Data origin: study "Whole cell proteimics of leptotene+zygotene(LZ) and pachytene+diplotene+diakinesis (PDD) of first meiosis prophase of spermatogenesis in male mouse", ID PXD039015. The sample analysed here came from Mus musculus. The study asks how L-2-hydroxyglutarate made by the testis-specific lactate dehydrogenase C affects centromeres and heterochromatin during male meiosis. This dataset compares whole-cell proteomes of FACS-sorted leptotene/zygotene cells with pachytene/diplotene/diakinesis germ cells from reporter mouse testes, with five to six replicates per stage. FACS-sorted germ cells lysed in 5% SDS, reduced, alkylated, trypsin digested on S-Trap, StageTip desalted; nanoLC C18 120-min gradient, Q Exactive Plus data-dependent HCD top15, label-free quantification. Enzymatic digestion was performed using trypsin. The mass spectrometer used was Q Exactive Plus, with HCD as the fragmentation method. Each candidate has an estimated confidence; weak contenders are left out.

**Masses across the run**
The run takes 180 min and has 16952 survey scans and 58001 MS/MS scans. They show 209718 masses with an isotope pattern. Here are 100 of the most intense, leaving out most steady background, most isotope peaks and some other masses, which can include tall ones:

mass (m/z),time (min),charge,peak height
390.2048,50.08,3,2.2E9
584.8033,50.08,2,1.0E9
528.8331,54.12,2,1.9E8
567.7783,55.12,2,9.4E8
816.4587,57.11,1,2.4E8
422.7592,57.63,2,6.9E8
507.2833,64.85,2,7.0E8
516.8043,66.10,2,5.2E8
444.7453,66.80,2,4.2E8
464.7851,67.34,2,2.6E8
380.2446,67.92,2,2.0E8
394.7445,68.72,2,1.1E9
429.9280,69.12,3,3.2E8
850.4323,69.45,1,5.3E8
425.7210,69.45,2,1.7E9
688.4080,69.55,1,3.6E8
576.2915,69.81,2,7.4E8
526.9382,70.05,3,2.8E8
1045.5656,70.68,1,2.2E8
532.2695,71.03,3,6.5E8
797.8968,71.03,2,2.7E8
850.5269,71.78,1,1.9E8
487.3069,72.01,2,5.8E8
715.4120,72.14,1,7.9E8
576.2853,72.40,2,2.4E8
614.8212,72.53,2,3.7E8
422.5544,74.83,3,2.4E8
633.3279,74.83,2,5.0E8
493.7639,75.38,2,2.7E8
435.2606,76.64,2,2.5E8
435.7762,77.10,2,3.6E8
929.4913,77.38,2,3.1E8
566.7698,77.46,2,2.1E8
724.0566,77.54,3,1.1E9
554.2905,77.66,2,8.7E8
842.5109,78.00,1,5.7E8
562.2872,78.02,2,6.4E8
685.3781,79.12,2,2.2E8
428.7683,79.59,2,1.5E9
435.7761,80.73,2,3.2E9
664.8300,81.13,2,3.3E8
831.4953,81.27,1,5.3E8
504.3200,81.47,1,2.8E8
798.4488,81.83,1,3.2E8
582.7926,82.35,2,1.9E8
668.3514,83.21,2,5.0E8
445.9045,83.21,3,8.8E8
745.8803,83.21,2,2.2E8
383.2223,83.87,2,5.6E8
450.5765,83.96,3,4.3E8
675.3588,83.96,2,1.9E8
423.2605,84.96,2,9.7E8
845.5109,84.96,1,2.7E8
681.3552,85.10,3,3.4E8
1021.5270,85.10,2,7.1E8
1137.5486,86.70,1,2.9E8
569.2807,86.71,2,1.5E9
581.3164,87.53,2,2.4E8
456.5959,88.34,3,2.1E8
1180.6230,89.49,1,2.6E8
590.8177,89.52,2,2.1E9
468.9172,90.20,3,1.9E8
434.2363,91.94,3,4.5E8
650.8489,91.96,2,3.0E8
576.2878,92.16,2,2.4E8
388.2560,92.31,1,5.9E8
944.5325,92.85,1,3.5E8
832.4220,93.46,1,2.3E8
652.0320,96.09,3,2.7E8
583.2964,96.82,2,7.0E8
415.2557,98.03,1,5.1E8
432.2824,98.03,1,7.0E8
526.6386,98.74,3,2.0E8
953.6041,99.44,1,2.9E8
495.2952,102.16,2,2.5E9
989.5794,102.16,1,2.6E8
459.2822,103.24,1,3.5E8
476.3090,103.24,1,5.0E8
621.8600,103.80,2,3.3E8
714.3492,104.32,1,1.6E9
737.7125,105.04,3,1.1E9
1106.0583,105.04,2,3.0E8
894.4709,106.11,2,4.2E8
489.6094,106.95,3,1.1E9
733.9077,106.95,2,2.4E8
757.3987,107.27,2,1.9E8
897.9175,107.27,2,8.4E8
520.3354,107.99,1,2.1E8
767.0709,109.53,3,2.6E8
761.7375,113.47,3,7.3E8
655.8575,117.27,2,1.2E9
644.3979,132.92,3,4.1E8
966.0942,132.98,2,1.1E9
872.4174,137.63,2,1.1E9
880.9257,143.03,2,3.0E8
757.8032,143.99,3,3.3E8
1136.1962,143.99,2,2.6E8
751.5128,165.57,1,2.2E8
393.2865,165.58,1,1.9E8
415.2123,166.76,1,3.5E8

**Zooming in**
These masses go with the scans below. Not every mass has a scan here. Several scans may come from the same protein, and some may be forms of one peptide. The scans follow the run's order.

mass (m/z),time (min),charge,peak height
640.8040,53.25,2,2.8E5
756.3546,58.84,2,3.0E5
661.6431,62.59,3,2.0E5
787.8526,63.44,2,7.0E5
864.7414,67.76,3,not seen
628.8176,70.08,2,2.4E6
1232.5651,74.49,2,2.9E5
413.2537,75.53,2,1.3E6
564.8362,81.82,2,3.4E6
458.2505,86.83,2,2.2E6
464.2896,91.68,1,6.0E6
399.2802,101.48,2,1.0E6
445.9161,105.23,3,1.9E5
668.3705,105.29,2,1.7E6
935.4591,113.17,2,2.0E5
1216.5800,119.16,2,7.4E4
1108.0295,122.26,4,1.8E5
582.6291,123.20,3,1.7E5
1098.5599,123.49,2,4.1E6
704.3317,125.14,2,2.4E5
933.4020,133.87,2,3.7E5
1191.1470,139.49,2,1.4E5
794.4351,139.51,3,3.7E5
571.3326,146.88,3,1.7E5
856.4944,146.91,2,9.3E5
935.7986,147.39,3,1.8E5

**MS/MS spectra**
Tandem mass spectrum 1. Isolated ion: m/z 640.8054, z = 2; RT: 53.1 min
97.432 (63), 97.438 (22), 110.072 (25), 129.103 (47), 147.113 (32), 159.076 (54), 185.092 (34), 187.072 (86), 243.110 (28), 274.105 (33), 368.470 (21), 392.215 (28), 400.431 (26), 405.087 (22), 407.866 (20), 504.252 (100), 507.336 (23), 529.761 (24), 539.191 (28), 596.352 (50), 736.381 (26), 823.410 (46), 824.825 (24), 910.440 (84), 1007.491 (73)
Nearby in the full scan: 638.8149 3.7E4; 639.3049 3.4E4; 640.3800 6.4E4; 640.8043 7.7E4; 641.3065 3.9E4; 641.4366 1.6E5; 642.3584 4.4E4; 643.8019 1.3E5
Putative peptide: DASPSSSSAVASSK 0.99
What each peak is: 147.113 y1 +K; 392.215 y4 +ASS; 736.381 y8; 823.410 y9 +S; 910.440 y10 +S; 1007.491 y11 +P; 504.252 y11++; 187.072 b2 +DA; 274.105 b3 +S; 129.103 y1-H2O; 159.076 a2; 185.092 int. SP

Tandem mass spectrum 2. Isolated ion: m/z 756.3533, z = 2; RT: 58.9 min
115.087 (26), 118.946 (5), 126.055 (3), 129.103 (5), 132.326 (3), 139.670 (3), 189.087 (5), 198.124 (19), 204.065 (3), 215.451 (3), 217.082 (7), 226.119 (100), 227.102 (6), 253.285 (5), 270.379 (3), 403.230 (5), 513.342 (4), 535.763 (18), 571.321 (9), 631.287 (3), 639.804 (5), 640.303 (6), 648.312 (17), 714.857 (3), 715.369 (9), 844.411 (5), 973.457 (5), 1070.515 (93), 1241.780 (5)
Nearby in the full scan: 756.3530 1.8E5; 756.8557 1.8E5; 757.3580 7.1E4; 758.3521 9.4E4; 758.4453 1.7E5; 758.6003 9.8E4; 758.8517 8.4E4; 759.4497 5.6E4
Putative peptide: SEPQPEEGSPAAGQK 0.99
What each peak is: 403.230 y4; 571.321 y6 +PA; 715.369 y8 +GS; 844.411 y9 +E; 973.457 y10 +E; 1070.515 y11 +P; 535.763 y11++; 648.312 y13++ +PQ; 217.082 b2 +SE; 129.103 y1-H2O; 639.804 y13-NH3++; 189.087 a2; 198.124 int. PQ-CO; 226.119 int. PQ; 227.102 int. EP; 640.303 y13-NH3++ 13C

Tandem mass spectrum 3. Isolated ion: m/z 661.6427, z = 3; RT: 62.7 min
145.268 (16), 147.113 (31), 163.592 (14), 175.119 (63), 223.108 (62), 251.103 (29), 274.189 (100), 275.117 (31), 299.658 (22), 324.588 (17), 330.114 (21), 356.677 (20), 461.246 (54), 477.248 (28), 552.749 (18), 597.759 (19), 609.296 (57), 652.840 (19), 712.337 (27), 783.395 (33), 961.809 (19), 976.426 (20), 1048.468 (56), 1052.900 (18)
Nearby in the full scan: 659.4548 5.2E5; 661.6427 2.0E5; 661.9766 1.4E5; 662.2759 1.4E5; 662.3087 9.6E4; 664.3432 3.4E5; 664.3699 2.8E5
Putative peptide: SYEQHNGVDGLANHGQTR 0.90
What each peak is: 175.119 y1 +R; 461.246 y4 +GQT; 299.658 y5++ +H; 712.337 y6 +N; 356.677 y6++; 783.395 y7 +A; 477.248 y9++ +GL; 251.103 b2 +SY; 223.108 a2

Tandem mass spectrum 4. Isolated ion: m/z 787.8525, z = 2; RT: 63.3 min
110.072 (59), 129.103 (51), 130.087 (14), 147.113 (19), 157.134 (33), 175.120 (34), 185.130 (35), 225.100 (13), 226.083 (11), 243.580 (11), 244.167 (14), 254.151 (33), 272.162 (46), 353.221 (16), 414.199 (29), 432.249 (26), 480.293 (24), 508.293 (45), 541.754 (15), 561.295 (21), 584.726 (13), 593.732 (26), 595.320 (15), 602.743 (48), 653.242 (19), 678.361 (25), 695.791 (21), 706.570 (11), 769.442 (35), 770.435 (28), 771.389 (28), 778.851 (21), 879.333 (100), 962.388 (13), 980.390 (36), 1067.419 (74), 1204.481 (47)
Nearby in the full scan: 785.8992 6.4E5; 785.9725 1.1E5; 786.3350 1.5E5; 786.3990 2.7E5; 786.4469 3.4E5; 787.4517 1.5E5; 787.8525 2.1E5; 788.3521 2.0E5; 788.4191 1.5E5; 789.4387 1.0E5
Putative peptide: none found

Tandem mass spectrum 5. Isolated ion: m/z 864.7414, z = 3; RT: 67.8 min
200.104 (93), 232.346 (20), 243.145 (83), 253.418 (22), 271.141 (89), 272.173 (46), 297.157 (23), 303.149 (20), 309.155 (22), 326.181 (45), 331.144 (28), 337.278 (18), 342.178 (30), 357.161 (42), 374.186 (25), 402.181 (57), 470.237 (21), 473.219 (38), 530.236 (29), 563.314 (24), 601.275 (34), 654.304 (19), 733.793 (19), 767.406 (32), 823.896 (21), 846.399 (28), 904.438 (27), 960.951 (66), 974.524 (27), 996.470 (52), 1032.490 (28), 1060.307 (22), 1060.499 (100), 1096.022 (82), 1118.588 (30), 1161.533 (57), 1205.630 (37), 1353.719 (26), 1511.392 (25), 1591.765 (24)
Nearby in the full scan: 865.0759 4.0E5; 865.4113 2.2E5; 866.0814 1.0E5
Putative peptide: AAGAMAGAAGGSGAGGSGGASGSGPSGLGSGSKK 0.90
What each peak is: 563.314 y6; 974.524 y11; 1118.588 y13 +GS; 1205.630 y14 +S; 1591.765 y20; 960.951 y25++; 996.470 y26++ +A; 1060.499 y28++ +GA; 1096.022 y29++ +A; 1161.533 y30++ +M; 200.104 b3 +AAG; 271.141 b4 +A; 402.181 b5 +M; 473.219 b6 +A; 530.236 b7 +G; 601.275 b8 +A; 654.304 b9-H2O; 243.145 a4; 374.186 a5; 331.144 int. AGAM

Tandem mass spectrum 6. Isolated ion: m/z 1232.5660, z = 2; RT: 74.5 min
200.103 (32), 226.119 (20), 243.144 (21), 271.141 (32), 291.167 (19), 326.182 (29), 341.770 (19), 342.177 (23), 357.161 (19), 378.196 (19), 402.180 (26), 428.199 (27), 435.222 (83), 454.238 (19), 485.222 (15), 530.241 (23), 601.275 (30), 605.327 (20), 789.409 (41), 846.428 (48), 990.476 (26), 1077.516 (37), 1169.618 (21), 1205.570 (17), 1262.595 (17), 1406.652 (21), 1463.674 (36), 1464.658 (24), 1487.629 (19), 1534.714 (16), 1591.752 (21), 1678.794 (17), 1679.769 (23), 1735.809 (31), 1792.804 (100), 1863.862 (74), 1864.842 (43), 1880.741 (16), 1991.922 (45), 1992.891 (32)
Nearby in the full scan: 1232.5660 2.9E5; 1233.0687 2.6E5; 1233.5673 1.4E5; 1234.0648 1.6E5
Relative to scan 5, this peptide measures about 128.08 Da lighter. Shared peaks include scan 5's b3, b4, b5, b7 and b8. Moved by the same mass: that scan's y6 to 435.222 (y5 here), y11 to 846.428 (y10 here), y20 to 1463.674 (y19 here).
Putative peptide: AAGAMAGAAGGSGAGGSGGASGSGPSGLGSGSK 0.99
What each peak is: 291.167 y3 +GSK; 378.196 y4 +S; 435.222 y5 +G; 605.327 y7 +GL; 789.409 y9 +PS; 846.428 y10 +G; 990.476 y12 +GS; 1077.516 y13 +S; 1205.570 y15 +GA; 1262.595 y16 +G; 1406.652 y18 +GS; 1463.674 y19 +G; 1534.714 y20 +A; 1591.752 y21 +G; 1678.794 y22 +S; 1735.809 y23 +G; 1792.804 y24 +G; 1863.862 y25 +A; 1991.922 y27 +GA; 200.103 b3 +AAG; 271.141 b4 +A; 402.180 b5 +M; 530.241 b7 +AG; 601.275 b8 +A; 243.144 a4

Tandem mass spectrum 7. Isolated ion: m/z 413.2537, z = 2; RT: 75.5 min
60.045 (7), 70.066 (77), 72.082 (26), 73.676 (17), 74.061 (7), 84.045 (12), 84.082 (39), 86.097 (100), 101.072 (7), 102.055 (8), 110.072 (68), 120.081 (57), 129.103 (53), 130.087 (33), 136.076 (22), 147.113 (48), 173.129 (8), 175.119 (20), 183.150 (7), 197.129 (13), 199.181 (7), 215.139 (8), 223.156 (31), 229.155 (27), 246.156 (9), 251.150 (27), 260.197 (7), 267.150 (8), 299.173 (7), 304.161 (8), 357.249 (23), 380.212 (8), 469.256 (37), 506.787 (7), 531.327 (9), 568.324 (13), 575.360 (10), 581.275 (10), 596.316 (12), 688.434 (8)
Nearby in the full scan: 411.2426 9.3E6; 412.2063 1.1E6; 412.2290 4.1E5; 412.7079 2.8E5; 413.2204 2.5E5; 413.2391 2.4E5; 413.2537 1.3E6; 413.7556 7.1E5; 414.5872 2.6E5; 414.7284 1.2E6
Putative peptide: HLFAPLK 0.99
What each peak is: 147.113 y1 +K; 260.197 y2 +L; 357.249 y3 +P; 575.360 y5 +FA; 688.434 y6 +L; 251.150 b2 +HL; 469.256 b4 +FA; 129.103 y1-H2O; 130.087 y1-NH3; 380.212 b3-H2O; 223.156 a2; 70.066 Imm-P; 84.082 Imm-K-NH3; 86.097 Imm-L/I; 110.072 Imm-H; 120.081 Imm-F

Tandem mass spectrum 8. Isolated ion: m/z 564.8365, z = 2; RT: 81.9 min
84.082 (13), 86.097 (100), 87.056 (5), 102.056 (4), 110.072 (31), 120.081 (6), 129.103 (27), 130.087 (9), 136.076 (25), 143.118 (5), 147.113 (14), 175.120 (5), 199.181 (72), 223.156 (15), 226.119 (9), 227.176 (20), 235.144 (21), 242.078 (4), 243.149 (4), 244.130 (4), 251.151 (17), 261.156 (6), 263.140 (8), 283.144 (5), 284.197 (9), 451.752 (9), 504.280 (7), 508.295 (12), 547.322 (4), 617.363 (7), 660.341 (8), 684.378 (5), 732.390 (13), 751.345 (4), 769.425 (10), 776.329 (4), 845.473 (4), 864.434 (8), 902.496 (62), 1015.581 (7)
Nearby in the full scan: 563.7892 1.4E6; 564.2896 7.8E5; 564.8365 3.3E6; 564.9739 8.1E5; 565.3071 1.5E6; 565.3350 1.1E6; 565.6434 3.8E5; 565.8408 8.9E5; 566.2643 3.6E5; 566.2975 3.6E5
Putative peptide: IIGIDINKDK 0.99
What each peak is: 147.113 y1 +K; 504.280 y4 +NKD; 617.363 y5 +I; 732.390 y6 +D; 845.473 y7 +I; 902.496 y8 +G; 451.752 y8++; 1015.581 y9 +I; 508.295 y9++; 227.176 b2 +II; 284.197 b3 +G; 129.103 y1-H2O; 130.087 y1-NH3; 244.130 y2-H2O; 199.181 a2; 84.082 Imm-K-NH3; 86.097 Imm-L/I; 87.056 Imm-N

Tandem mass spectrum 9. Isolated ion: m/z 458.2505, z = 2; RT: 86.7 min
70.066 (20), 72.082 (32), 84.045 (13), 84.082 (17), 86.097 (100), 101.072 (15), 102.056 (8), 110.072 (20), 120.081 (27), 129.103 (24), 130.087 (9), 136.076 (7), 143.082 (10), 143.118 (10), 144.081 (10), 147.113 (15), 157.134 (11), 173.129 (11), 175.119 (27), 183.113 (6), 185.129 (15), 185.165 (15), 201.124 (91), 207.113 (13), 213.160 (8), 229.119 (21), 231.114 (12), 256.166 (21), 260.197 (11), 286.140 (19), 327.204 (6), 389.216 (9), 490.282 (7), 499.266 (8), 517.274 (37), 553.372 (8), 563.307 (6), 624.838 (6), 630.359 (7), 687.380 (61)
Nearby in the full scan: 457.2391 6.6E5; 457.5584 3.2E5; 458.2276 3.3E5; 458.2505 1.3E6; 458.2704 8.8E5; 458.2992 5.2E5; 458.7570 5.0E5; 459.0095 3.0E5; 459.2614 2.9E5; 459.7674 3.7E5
Putative peptide: DLGIQVDR 0.99
What each peak is: 175.119 y1 +R; 389.216 y3 +VD; 517.274 y4 +Q; 630.359 y5 +I; 687.380 y6 +G; 229.119 b2 +DL; 286.140 b3 +G; 499.266 y4-H2O; 201.124 a2; 72.082 Imm-V; 84.045 Imm-Q-NH3; 86.097 Imm-L/I; 101.072 Imm-Q

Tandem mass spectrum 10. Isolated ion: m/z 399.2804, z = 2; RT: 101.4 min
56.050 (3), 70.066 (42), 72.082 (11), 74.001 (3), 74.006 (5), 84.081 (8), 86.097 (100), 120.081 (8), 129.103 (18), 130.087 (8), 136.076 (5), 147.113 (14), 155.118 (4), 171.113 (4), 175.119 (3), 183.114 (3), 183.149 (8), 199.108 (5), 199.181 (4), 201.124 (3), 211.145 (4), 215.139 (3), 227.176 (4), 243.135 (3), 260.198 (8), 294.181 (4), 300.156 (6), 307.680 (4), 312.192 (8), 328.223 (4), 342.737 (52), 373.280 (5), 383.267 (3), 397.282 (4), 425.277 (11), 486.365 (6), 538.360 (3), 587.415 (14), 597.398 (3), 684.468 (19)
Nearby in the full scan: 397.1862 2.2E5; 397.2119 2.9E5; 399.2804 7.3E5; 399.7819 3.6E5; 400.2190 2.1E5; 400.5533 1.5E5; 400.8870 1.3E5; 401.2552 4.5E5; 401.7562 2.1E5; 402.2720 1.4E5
Putative peptide: LPTLLLK 0.98
What each peak is: 147.113 y1 +K; 260.198 y2 +L; 373.280 y3 +L; 486.365 y4 +L; 587.415 y5 +T; 684.468 y6 +P; 342.737 y6++; 211.145 b2 +LP; 312.192 b3 +T; 425.277 b4 +L; 538.360 b5 +L; 129.103 y1-H2O; 130.087 y1-NH3; 294.181 b3-H2O; 183.149 a2; 397.282 a4; 171.113 int. PT-CO; 199.108 int. PT; 199.181 int. LL-CO; 215.139 int. TL; 227.176 int. LL; 328.223 int. TLL; 70.066 Imm-P; 84.081 Imm-K-NH3; 86.097 Imm-L/I

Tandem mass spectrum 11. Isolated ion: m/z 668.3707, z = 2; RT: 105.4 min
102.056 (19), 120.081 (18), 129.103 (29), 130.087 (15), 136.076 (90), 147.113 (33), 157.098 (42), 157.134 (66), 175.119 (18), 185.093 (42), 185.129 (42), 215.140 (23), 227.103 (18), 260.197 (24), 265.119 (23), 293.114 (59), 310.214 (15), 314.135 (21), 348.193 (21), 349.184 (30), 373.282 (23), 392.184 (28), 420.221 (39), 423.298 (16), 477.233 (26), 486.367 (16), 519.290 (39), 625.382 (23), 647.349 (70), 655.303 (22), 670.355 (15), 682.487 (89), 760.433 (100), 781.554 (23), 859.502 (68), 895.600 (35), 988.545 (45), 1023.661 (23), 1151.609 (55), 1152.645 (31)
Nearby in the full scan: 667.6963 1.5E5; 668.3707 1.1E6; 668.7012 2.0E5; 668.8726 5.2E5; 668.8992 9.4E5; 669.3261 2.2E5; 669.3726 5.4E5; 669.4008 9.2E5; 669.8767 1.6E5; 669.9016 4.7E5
Putative peptide: AIYEVLQVASSR 0.99
What each peak is: 175.119 y1 +R; 349.184 y3 +SS; 420.221 y4 +A; 519.290 y5 +V; 647.349 y6 +Q; 760.433 y7 +L; 859.502 y8 +V; 988.545 y9 +E; 1151.609 y10 +Y; 185.129 b2 +AI; 348.193 b3 +Y; 477.233 b4 +E; 157.134 a2; 265.119 int. YE-CO; 293.114 int. YE; 392.184 int. YEV; 102.056 Imm-E; 136.076 Imm-Y
Probable second peptide in the scan: SPEQNVPVILLK/2 at m/z 668.90, with 147.113 y1; 185.093 b2; 260.197 y2; 314.135 b3; 373.282 y3; 486.367 y4; 655.303 b6; 682.487 y6; 781.554 y7; 895.600 y8; 1023.661 y9

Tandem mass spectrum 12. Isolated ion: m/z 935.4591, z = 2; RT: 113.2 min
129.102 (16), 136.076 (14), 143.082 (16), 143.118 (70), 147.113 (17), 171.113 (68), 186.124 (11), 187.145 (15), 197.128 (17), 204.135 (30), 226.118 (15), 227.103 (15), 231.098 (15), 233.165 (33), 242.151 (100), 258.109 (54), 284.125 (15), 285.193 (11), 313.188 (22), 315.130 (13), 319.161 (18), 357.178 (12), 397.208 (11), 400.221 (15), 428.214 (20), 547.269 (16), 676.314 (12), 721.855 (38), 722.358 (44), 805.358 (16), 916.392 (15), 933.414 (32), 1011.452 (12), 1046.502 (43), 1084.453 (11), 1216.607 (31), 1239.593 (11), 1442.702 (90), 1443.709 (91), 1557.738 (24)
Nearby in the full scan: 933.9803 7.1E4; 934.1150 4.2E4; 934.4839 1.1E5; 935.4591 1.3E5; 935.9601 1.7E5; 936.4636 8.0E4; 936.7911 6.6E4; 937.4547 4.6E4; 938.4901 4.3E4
Putative peptide: GIAADPEGLLQEEDLDGK 0.99
What each peak is: 147.113 y1 +K; 204.135 y2 +G; 319.161 y3 +D; 547.269 y5 +DL; 676.314 y6 +E; 805.358 y7 +E; 933.414 y8 +Q; 1046.502 y9 +L; 1216.607 y11 +GL; 1442.702 y13 +PE; 721.855 y13++; 1557.738 y14 +D; 171.113 b2 +GI; 242.151 b3 +A; 313.188 b4 +A; 428.214 b5 +D; 129.102 y1-H2O; 186.124 y2-H2O; 916.392 y8-NH3; 143.118 a2; 285.193 a4; 400.221 a5; 143.082 int. AA; 227.103 int. PE; 258.109 int. QE; 284.125 int. ADP; 397.208 int. PEGL; 722.358 y13++ 13C; 1443.709 y13 13C

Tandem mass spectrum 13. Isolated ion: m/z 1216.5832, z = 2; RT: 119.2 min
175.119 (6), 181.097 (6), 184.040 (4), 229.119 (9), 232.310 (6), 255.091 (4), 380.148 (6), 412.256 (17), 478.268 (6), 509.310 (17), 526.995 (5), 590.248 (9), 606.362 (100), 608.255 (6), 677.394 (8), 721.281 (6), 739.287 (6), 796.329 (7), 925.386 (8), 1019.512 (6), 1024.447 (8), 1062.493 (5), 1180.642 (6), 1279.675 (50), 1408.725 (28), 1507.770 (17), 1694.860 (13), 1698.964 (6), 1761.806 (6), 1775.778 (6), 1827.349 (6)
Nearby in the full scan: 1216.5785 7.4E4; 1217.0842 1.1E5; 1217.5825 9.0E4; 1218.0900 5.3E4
Putative peptide: EVYTDMWVEPEAAAYAPPPPAK 0.90
What each peak is: 412.256 y4; 509.310 y5 +P; 606.362 y6 +P; 677.394 y7 +A; 1279.675 y13; 1408.725 y14 +E; 1507.770 y15 +V; 229.119 b2 +EV; 608.255 b5 +YTD; 739.287 b6 +M; 925.386 b7 +W; 1024.447 b8 +V; 590.248 b5-H2O; 721.281 b6-H2O; 380.148 int. YTD

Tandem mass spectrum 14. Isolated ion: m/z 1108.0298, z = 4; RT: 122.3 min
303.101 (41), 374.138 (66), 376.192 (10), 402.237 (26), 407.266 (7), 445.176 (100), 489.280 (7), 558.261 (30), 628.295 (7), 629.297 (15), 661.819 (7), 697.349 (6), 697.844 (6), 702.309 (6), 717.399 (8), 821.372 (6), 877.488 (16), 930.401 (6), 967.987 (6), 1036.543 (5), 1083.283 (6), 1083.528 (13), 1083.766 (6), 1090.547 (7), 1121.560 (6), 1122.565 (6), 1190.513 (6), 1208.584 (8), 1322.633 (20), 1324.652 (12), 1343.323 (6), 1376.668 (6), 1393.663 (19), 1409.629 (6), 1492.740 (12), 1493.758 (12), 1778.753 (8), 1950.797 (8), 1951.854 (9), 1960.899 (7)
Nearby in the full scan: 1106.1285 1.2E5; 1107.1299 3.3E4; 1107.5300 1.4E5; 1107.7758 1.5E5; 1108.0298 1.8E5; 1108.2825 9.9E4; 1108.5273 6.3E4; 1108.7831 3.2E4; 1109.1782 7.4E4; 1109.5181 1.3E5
Putative peptide: no confident match

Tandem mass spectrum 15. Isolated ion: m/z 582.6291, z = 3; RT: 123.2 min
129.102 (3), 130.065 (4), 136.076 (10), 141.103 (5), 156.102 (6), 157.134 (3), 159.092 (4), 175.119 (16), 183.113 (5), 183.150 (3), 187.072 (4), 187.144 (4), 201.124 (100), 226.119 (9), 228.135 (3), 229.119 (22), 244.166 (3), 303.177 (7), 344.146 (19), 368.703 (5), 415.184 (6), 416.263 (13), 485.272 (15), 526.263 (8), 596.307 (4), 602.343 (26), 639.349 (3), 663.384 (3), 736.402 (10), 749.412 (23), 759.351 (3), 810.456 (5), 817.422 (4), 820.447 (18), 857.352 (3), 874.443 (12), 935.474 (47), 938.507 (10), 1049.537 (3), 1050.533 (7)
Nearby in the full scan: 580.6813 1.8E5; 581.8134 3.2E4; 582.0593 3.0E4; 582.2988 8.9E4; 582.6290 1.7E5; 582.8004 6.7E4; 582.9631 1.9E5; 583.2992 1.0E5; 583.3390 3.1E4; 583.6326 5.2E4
Putative peptide: QMIEWALGGFQPSGPK 0.90
What each peak is: 244.166 y2 +PK; 485.272 y5 +PSG; 817.422 y8 +GFQ; 874.443 y9 +G; 759.351 b6; 129.102 y1-H2O; 596.307 y6-NH3; 159.092 Imm-W

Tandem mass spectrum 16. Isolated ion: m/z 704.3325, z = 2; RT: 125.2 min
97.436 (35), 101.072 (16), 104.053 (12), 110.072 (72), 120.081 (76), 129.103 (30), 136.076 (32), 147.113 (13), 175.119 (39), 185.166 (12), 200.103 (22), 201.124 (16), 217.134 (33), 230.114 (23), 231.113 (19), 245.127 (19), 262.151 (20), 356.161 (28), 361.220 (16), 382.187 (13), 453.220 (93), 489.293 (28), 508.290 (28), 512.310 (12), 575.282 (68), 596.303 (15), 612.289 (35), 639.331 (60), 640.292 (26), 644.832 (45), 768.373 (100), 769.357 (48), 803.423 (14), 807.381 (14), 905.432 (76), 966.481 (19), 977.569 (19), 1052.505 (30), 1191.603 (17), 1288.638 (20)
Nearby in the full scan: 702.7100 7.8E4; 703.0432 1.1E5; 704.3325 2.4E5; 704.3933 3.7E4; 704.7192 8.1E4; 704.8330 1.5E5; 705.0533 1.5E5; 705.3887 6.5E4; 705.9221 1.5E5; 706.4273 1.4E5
Putative peptide: (-17.03)-QFPFHEMFVSR 0.99
What each peak is: 175.119 y1 +R; 262.151 y2 +S; 361.220 y3 +V; 508.290 y4 +F; 639.331 y5 +M; 768.373 y6 +E; 905.432 y7 +H; 453.220 y7++; 1052.505 y8 +F; 575.282 y9++ +P; 356.161 b3 +(-17.03)-QFP; 640.292 b5 +FH; 245.127 y2-NH3; 231.113 a2; 382.187 int. PFH; 101.072 Imm-Q; 104.053 Imm-M; 110.072 Imm-H; 120.081 Imm-F

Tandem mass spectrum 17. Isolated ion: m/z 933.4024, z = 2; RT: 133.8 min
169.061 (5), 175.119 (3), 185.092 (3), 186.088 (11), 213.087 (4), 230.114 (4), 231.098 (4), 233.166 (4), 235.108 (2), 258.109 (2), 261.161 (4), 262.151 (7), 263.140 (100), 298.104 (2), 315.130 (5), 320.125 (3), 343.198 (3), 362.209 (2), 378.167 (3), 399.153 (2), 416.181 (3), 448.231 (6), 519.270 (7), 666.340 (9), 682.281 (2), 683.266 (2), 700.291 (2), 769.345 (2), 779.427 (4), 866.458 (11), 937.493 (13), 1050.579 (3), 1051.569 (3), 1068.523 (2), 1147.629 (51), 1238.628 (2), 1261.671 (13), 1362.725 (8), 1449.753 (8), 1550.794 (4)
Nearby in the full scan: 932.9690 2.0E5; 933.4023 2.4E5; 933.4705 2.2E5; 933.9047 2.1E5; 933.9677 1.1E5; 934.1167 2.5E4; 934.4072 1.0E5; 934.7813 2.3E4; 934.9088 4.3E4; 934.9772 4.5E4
Putative peptide: FITEYDNSAQDFGDPF 0.90
What each peak is: 263.140 y2 +PF; 378.167 y3 +D; 261.161 b2 +FI; 362.209 b3 +T; 769.345 b6 +EYD; 233.166 a2; 315.130 int. AQD; 320.125 int. DFG

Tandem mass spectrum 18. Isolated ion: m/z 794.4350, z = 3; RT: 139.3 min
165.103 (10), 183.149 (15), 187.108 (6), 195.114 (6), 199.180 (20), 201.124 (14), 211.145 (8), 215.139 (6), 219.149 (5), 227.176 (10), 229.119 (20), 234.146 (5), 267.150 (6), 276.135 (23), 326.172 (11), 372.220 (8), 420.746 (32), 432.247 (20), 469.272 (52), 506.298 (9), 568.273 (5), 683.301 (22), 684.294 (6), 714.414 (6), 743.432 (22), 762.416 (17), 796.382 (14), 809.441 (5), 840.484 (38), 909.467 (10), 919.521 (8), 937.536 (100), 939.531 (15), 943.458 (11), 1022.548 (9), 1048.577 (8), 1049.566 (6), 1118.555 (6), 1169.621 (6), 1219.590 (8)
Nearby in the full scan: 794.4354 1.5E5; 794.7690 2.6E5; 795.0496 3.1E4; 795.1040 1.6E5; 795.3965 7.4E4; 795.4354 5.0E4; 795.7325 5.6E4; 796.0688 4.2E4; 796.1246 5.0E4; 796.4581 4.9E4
Putative peptide: LLPIDGANDLFFQPPPLTPTSK 0.90
What each peak is: 234.146 y2 +SK; 432.247 y4 +PT; 267.150 y5++ +T; 743.432 y7 +PL; 372.220 y7++; 840.484 y8 +P; 420.746 y8++; 937.536 y9 +P; 469.272 y9++; 227.176 b2 +LL; 909.467 b9; 1022.548 b10 +L; 1169.621 b11 +F; 919.521 y9-H2O; 1048.577 y10-NH3; 199.180 a2; 183.149 int. LP-CO; 195.114 int. PP; 201.124 int. ID-CO; 211.145 int. LP; 215.139 int. LT; 229.119 int. ID; 276.135 int. FQ; 326.172 int. PID; 506.298 int. PPPLT; 568.273 int. PIDGAN

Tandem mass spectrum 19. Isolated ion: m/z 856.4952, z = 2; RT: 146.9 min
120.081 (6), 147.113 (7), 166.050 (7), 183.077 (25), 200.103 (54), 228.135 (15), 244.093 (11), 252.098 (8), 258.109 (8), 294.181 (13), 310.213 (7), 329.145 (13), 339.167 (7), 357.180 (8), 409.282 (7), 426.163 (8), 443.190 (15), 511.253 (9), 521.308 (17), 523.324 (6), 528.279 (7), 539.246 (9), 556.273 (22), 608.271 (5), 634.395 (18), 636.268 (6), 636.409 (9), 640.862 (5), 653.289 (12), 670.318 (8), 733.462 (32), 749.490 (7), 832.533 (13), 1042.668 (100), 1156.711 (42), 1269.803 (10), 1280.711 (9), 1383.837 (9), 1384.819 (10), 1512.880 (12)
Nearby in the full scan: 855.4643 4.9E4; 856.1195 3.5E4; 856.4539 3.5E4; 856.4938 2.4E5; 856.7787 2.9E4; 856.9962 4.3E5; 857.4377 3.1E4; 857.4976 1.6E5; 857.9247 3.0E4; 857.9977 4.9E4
Putative peptide: AQENLNPLVVLNLFK 0.99
What each peak is: 147.113 y1 +K; 294.181 y2 +F; 521.308 y4 +NL; 634.395 y5 +L; 733.462 y6 +V; 832.533 y7 +V; 1042.668 y9 +PL; 1156.711 y10 +N; 1269.803 y11 +L; 1383.837 y12 +N; 1512.880 y13 +E; 200.103 b2 +AQ; 329.145 b3 +E; 443.190 b4 +N; 556.273 b5 +L; 670.318 b6 +N; 183.077 b2-NH3; 426.163 b4-NH3; 539.246 b5-NH3; 653.289 b6-NH3; 528.279 a5; 228.135 int. NL; 244.093 int. EN; 258.109 int. QE; 310.213 int. PLV; 339.167 int. ENL-H2O; 357.180 int. ENL; 409.282 int. PLVV; 636.409 int. PLVVLN; 120.081 Imm-F

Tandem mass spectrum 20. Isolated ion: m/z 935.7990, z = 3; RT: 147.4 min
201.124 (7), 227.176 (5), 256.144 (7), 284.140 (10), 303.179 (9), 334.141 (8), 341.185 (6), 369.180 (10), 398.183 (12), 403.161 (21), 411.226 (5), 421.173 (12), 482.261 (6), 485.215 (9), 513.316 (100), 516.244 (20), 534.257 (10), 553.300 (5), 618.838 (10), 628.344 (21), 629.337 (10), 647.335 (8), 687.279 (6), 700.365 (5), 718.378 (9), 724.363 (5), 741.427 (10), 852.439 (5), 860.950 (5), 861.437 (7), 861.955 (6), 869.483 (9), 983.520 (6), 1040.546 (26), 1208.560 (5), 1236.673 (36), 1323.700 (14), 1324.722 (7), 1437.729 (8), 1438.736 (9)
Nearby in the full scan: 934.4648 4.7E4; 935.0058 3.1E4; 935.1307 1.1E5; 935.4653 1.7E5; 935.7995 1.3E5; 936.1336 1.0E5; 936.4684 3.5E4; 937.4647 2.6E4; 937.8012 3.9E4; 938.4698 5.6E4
Putative peptide: none found

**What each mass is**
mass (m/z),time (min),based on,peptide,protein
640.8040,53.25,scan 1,DASPSSSSAVASSK,Pphln1
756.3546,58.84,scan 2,SEPQPEEGSPAAGQK,Dnmt3a
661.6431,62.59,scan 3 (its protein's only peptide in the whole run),SYEQHNGVDGLANHGQTR,Mta1 (rests on one peptide)
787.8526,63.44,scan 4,unknown,-
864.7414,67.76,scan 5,AAGAMAGAAGGSGAGGSGGASGSGPSGLGSGSKK,Dmrt1
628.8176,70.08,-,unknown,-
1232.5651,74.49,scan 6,AAGAMAGAAGGSGAGGSGGASGSGPSGLGSGSK,Dmrt1
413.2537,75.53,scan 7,HLFAPLK,Dnmt3a (or a close relative)
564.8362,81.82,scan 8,IIGIDINKDK,Adh5 (or a close relative)
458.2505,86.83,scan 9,DLGIQVDR,Dnmt3a
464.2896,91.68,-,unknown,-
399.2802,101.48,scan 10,LPTLLLK,Imp3 (or a close relative)
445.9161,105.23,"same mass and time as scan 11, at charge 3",AIYEVLQVASSR,Dnmt3a
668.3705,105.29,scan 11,AIYEVLQVASSR,Dnmt3a
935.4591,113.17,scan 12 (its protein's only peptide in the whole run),GIAADPEGLLQEEDLDGK,Bub1b (rests on one peptide)
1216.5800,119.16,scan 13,EVYTDMWVEPEAAAYAPPPPAK,Dnmt3a
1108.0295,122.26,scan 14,unknown,-
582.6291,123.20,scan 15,QMIEWALGGFQPSGPK,Dnmt3a
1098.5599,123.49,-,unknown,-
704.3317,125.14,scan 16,(-17.03)-QFPFHEMFVSR,Tbc1d10a
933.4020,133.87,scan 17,FITEYDNSAQDFGDPF,Pphln1
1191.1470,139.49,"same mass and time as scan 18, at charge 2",LLPIDGANDLFFQPPPLTPTSK,Oga
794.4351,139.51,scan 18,LLPIDGANDLFFQPPPLTPTSK,Oga
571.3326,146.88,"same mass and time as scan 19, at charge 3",AQENLNPLVVLNLFK,Polr3a
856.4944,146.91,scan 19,AQENLNPLVVLNLFK,Polr3a
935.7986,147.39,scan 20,unknown,-

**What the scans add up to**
- Scans 1 and 17: 2 peptides of Periphilin 1 (Pphln1, G3X959). These scans cover residues 217-230 and 366-381 of its 381 residues.
- Scans 2, 7, 9, 11, 13 and 15: 6 peptides of DNA (cytosine-5)-methyltransferase 3A (Dnmt3a, O88508). These scans cover residues 94-108, 364-375, 401-416, 430-451, 648-655 and 896-902 of its 908 residues. 1 of the peptides could also come from a close relative.
- Scans 5 and 6: 2 peptides of Doublesex- and mab-3-related transcription factor 1 (Dmrt1, Q9QZ59). These scans cover residues 34-67 of its 374 residues.